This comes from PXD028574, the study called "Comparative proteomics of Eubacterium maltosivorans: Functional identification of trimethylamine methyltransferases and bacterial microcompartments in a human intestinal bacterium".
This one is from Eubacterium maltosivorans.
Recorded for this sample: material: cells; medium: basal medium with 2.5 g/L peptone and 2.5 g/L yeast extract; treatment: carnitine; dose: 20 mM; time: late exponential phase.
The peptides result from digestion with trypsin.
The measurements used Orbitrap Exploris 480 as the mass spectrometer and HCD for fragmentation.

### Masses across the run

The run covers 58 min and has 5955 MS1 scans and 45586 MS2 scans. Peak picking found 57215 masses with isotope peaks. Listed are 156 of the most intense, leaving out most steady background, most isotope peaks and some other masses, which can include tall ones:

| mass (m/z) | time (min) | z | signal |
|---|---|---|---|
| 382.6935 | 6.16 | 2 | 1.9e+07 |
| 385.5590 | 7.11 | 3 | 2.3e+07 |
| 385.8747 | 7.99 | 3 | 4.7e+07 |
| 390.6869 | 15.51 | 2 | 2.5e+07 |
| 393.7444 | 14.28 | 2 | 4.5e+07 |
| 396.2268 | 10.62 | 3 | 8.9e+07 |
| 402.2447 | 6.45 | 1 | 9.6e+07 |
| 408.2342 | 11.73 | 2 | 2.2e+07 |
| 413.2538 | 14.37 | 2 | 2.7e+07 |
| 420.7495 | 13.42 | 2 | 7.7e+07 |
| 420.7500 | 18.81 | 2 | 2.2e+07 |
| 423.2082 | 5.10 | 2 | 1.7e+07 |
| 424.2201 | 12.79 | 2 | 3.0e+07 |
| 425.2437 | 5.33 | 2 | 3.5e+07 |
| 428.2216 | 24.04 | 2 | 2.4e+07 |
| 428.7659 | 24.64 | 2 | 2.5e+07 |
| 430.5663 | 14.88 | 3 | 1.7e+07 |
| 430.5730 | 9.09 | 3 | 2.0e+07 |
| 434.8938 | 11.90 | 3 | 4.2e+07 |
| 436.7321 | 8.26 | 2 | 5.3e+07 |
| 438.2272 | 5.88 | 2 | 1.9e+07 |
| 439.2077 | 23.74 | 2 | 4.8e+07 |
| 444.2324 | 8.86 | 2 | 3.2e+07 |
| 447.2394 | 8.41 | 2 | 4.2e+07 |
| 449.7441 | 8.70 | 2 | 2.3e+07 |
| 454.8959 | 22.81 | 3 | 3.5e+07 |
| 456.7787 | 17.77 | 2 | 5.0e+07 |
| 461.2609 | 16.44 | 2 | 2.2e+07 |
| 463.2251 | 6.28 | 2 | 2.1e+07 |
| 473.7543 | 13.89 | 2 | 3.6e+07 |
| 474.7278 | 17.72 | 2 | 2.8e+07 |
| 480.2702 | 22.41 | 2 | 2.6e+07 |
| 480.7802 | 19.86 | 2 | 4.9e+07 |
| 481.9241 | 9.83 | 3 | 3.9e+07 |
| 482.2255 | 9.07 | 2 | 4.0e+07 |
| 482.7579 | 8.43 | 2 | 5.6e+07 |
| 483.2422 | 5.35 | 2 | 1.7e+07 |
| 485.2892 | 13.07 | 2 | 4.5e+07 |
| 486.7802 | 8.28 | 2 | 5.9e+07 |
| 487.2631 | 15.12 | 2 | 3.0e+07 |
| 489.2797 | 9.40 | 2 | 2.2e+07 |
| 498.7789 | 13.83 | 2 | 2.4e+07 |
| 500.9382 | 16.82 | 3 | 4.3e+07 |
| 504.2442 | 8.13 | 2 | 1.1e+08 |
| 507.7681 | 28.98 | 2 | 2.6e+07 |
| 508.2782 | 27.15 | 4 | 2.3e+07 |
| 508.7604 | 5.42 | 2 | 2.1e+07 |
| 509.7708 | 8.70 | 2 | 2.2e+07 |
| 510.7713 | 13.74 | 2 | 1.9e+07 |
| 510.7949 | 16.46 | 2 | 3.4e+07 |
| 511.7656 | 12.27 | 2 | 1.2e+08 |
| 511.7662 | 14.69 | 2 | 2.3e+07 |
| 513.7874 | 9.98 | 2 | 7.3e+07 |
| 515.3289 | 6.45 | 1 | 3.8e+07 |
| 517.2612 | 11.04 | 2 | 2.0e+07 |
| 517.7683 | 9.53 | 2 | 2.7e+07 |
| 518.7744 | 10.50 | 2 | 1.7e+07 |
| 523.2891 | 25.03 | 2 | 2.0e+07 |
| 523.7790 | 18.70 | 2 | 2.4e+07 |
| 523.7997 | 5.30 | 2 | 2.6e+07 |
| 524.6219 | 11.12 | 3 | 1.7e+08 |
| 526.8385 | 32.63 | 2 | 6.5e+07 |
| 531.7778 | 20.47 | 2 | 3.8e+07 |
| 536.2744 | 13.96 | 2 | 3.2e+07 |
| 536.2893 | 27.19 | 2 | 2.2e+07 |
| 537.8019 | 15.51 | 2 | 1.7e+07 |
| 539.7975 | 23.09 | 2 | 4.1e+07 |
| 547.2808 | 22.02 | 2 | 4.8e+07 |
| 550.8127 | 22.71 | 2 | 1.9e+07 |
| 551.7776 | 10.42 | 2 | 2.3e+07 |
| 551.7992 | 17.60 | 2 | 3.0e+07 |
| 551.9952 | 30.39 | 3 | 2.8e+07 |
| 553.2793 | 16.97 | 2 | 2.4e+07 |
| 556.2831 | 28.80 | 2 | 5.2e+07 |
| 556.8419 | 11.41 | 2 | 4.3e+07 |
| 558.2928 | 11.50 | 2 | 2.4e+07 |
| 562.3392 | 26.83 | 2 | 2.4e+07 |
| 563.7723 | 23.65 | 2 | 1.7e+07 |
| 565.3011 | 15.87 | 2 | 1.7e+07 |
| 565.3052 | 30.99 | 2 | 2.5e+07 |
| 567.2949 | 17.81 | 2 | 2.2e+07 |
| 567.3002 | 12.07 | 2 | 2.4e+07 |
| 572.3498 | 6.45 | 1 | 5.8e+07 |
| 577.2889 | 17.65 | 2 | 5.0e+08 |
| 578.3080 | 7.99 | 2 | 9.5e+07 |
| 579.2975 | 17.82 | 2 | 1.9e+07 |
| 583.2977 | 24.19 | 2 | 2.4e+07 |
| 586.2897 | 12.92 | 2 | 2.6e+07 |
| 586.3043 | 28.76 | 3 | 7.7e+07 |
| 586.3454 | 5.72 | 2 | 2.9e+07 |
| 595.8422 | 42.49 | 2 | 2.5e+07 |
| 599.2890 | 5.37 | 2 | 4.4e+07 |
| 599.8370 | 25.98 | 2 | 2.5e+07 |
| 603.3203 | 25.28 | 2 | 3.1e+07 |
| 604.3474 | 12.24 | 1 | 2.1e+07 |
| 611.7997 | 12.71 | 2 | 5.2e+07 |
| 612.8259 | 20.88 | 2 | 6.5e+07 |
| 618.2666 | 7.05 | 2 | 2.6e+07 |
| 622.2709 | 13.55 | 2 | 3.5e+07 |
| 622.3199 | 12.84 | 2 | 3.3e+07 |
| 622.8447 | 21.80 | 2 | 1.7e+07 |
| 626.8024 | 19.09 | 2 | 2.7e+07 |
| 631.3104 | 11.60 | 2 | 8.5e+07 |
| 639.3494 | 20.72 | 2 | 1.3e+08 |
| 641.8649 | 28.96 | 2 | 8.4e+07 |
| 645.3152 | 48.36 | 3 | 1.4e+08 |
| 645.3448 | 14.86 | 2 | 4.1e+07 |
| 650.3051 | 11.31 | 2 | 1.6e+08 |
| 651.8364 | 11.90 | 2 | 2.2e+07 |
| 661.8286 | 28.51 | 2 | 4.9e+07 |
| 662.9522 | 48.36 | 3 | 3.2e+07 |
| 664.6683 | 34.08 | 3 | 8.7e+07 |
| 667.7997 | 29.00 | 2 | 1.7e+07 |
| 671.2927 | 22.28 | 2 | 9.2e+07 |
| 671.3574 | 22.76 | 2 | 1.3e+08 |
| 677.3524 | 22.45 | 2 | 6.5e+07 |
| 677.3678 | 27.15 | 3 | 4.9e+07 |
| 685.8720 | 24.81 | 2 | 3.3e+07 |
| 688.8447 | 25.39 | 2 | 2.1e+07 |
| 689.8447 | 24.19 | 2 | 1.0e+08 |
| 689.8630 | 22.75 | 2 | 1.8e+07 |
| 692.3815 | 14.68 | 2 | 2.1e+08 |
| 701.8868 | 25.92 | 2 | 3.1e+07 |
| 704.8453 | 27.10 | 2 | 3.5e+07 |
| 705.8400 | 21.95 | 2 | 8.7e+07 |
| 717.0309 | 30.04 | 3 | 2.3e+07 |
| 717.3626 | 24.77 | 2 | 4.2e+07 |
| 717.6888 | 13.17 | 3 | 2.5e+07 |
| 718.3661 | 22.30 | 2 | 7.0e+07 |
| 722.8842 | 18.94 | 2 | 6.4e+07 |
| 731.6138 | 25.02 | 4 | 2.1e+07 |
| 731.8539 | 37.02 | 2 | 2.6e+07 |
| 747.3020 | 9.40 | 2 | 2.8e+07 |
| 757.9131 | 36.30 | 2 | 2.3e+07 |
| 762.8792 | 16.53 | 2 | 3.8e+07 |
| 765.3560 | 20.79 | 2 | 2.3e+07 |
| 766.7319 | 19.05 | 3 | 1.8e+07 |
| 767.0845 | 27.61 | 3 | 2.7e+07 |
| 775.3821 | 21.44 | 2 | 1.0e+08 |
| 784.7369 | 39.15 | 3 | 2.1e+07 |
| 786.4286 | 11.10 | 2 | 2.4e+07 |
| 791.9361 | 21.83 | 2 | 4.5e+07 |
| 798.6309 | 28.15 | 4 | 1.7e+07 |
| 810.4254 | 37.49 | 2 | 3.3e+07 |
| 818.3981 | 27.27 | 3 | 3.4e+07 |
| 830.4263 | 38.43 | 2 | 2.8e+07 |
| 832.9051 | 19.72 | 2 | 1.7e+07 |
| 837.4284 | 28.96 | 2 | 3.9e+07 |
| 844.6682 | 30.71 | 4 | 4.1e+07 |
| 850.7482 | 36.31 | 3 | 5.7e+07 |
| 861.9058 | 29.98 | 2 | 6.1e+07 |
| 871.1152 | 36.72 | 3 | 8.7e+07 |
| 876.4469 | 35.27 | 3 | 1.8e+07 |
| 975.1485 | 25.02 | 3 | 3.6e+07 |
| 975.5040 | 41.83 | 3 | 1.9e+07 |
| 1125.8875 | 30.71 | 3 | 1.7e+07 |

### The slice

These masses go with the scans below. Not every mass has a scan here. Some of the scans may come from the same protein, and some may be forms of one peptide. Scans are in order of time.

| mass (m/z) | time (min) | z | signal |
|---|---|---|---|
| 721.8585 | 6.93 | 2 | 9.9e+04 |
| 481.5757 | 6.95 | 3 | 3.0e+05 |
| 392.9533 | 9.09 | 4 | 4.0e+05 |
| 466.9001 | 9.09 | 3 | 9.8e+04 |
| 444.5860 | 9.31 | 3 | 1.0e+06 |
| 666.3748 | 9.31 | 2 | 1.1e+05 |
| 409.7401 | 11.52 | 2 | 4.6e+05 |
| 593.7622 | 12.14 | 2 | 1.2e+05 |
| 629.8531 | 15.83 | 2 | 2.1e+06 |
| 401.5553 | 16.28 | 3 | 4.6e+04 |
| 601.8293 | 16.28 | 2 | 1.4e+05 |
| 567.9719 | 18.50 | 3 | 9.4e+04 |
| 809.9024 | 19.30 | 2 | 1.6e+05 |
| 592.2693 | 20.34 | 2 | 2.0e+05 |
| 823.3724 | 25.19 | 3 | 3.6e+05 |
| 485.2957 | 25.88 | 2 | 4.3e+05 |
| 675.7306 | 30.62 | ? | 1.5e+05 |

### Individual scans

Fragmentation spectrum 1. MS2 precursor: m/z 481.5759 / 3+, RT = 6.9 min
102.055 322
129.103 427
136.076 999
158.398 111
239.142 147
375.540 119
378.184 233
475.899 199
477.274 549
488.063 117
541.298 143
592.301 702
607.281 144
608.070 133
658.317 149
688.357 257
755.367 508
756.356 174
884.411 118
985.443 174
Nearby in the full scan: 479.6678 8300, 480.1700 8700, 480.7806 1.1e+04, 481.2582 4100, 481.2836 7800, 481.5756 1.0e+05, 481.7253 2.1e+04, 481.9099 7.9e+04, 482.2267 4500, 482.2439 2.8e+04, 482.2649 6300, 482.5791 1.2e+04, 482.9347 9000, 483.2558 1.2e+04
Fragment assignments: immonium E 102.055; y1-18 129.103; immonium Y 136.076; y4^2 239.142; y6^2 378.184; precursor-17^3 475.899; y4 477.274; b5-18 541.298; y5 592.301; y10^2 607.281; b6 688.357; y6 755.367; y7 884.411; y8 985.443
ID: KTDLTEYDSSRK, secure

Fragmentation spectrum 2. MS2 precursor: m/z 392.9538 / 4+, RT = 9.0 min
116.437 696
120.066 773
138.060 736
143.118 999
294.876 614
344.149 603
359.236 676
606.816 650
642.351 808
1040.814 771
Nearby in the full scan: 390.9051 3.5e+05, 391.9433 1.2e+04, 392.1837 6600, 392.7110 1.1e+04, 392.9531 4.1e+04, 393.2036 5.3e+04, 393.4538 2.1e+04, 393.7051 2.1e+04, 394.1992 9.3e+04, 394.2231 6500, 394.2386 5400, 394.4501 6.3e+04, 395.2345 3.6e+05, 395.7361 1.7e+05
Fragment assignments: a2 143.118; y3 359.236; y10^2 606.816; y6 642.351
ID: AVADNYHRPADIAR, uncertain

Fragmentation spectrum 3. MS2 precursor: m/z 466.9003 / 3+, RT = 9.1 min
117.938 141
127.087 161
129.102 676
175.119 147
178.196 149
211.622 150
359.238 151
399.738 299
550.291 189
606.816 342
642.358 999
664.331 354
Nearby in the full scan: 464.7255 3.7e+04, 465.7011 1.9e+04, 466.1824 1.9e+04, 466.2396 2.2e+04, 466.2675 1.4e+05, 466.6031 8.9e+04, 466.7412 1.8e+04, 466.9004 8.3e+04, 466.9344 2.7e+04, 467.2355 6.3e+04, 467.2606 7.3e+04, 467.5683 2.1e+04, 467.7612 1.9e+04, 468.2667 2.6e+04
Fragment assignments: y1 175.119; y3 359.238; y7^2 399.738; y10^2 606.816; y6 642.358; y11^2 664.331
ID: ADNYHRPADIAR, secure

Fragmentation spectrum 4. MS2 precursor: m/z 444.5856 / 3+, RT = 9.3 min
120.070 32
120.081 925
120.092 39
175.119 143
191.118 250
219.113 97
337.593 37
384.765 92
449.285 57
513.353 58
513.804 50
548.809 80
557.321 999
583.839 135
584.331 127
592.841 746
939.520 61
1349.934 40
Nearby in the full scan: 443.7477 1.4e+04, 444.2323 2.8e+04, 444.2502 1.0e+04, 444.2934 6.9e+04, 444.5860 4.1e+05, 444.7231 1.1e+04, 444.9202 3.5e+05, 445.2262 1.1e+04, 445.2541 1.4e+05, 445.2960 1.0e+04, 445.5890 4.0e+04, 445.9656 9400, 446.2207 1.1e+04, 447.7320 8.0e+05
Fragment assignments: immonium F 120.081; y1 175.119; a2 191.118; b2 219.113; y6^2 384.765; y7^2 449.285; y4 513.353; y8^2 513.804; y9-17^2 548.809; y9^2 557.321; y10-18^2 583.839; y10-17^2 584.331; y10^2 592.841
ID: FASEEVRPLKR, secure

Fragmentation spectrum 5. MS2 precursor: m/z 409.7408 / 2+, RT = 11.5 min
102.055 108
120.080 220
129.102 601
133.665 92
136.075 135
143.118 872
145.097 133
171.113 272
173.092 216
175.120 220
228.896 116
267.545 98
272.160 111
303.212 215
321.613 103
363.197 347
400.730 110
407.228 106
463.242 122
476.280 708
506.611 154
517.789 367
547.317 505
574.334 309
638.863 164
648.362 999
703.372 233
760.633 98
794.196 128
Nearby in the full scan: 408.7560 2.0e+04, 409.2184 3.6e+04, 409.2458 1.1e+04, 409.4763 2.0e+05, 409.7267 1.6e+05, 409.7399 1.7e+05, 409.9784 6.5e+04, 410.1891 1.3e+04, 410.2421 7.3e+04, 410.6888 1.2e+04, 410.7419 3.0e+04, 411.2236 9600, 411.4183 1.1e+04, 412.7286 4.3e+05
Fragment assignments: a2 143.118; int. TA-28 145.097; b2 171.113; int. TA 173.092; y1 175.120; b3 272.160; y3 363.197; precursor-18^2 400.730; y4 476.280; y5 547.317; y6 648.362
ID: GITALSTR, secure

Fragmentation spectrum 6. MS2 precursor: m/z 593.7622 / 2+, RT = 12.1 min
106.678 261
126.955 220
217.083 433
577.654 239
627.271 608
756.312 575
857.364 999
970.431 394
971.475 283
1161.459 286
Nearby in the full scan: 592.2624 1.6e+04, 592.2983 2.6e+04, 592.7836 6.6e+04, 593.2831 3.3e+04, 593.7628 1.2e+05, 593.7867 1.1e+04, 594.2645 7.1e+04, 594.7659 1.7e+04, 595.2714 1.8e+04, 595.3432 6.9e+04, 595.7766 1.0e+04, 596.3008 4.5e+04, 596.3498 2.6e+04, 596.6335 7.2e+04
Fragment assignments: b2 217.083; y5 627.271; y6 756.312; y7 857.364; y8 970.431
ID: TDLTEYDSSR, probable

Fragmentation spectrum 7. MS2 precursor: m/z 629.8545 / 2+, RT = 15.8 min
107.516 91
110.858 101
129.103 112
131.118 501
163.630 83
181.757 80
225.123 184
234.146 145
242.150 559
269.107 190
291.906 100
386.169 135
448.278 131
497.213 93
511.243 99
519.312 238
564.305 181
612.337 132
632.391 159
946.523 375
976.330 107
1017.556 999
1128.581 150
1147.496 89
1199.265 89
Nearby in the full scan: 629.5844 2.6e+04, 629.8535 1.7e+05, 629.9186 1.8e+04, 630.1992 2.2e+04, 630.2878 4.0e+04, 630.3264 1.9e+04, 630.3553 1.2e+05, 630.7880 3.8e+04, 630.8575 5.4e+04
Fragment assignments: y1-18 129.103; b2-17 225.123; y2 234.146; b2 242.150; int. QAGE 386.169; y4 448.278; y5 519.312; y11-18^2 564.305; y6 632.391; y9 946.523; y10 1017.556; y11-17 1128.581
ID: LQAGEQIATISK, secure

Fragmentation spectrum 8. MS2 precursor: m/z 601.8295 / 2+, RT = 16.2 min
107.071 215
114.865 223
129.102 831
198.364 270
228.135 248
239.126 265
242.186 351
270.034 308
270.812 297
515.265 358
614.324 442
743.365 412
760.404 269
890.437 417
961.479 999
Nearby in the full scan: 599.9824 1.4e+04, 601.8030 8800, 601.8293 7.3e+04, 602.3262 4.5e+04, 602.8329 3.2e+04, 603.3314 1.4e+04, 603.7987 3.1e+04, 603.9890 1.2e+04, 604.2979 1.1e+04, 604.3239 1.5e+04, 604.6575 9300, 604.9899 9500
Fragment assignments: b2 242.186; y5 515.265; y6 614.324; y7 743.365; y8 890.437; y9 961.479
ID: LKAFEVPEGGR, secure

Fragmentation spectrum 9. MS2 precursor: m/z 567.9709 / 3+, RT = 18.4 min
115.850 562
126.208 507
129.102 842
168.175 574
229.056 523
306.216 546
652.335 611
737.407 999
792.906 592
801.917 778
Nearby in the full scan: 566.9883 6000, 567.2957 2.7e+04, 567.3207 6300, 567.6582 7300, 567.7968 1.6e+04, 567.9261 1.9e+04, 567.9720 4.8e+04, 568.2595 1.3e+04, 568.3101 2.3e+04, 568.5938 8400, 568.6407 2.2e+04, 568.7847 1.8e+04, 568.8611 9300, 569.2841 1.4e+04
Fragment assignments: y1-18 129.102; y11^2 652.335; y13^2 737.407; y14-18^2 792.906; y14^2 801.917
ID: VEGIADLRDETDLKK, uncertain

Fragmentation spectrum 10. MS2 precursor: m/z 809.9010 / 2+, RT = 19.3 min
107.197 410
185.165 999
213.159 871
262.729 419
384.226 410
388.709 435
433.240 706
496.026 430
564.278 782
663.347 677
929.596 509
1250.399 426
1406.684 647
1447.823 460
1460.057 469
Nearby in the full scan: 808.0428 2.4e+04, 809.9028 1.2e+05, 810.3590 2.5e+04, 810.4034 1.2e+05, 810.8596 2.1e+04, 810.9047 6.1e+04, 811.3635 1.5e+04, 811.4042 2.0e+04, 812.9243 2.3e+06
Fragment assignments: a2 185.165; b2 213.159; y4 433.240; y5 564.278; y6 663.347
ID: LVEENEEIVMGTQK, probable

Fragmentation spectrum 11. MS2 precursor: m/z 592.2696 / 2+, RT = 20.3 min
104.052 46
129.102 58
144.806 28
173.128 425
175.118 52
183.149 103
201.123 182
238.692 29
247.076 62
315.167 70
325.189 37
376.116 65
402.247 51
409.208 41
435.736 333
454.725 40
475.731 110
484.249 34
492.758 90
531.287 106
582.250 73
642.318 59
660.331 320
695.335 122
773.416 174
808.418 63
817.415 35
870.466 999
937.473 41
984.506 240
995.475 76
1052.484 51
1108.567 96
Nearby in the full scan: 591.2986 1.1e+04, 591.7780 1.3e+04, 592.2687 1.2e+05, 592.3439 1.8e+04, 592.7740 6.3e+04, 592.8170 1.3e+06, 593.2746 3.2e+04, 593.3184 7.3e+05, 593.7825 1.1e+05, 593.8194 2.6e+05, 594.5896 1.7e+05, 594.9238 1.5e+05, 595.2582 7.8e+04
Fragment assignments: immonium M 104.052; y1 175.118; b2 247.076; b3 376.116; y4 582.250; y5 695.335; y6 808.418; y8 1052.484
ID: MDEIIEYDR, probable
Further peaks fit a co-eluting peptide: SLNPIEENIR, charge 2, m/z 592.82; its peaks: b2 201.123; b3 315.167; y3 402.247; y4 531.287; y5 660.331; y6 773.416; y7 870.466; y8 984.506

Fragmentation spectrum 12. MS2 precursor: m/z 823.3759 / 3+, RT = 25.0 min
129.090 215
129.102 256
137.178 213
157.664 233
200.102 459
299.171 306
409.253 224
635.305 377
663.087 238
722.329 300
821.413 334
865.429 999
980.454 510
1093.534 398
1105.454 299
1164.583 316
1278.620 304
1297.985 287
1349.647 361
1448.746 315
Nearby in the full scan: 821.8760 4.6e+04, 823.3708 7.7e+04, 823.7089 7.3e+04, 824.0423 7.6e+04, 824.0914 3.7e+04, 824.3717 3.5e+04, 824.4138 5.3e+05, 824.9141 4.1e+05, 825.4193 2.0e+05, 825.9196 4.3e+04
Fragment assignments: y1-18 129.102; b5 635.305; y6 722.329; y7 821.413; b9 1105.454
ID: VYKEDPEEDIEDGQVSIMDEK, uncertain

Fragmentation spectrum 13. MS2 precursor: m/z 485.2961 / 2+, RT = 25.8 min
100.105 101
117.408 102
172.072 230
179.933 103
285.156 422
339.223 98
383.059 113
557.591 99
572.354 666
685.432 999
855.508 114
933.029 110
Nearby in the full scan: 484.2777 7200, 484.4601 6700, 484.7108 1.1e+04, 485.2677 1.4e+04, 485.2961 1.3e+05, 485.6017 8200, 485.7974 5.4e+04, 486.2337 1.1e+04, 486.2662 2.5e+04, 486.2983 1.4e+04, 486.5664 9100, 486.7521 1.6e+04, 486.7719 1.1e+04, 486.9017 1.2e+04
Fragment assignments: b2 172.072; b3 285.156; y5 572.354; y6 685.432
ID: NGIIGINLR, probable

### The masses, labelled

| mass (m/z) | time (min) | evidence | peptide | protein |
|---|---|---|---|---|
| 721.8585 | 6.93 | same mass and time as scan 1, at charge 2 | KTDLTEYDSSRK | gyrA |
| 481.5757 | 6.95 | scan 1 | KTDLTEYDSSRK | gyrA |
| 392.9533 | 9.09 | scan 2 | AVADNYHRPADIAR (uncertain) | ATP-binding protein (A0A4P9C3Z5), if the peptide is right |
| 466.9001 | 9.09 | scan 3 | ADNYHRPADIAR | ATP-binding protein (A0A4P9C3Z5) |
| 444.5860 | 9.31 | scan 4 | FASEEVRPLKR | gyrA |
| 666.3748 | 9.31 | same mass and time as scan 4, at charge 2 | FASEEVRPLKR | gyrA |
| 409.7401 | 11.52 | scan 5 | GITALSTR | gyrA |
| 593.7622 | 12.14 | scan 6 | TDLTEYDSSR | gyrA |
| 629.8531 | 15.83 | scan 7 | LQAGEQIATISK | gyrA |
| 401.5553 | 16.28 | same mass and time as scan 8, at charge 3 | LKAFEVPEGGR | gyrA |
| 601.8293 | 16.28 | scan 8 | LKAFEVPEGGR | gyrA |
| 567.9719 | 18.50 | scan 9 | VEGIADLRDETDLKK (uncertain) | gyrA, if the peptide is right |
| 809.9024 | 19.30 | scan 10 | LVEENEEIVMGTQK | gyrA |
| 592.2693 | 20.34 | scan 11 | MDEIIEYDR | gyrA |
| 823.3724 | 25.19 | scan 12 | VYKEDPEEDIEDGQVSIMDEK (uncertain) | gyrA, if the peptide is right |
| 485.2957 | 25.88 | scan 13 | NGIIGINLR | gyrA |
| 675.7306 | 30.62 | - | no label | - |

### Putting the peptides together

- Scans 1, 4, 5, 6, 7, 8, 10, 11 and 13: 9 peptides of DNA gyrase subunit A (gyrA, A0A4P9C9J7). These scans cover residues 1-9, 541-548, 577-587, 632-652, 662-675, 681-691 and 802-813 of its 834 residues. Scans 9 and 12 may belong here too.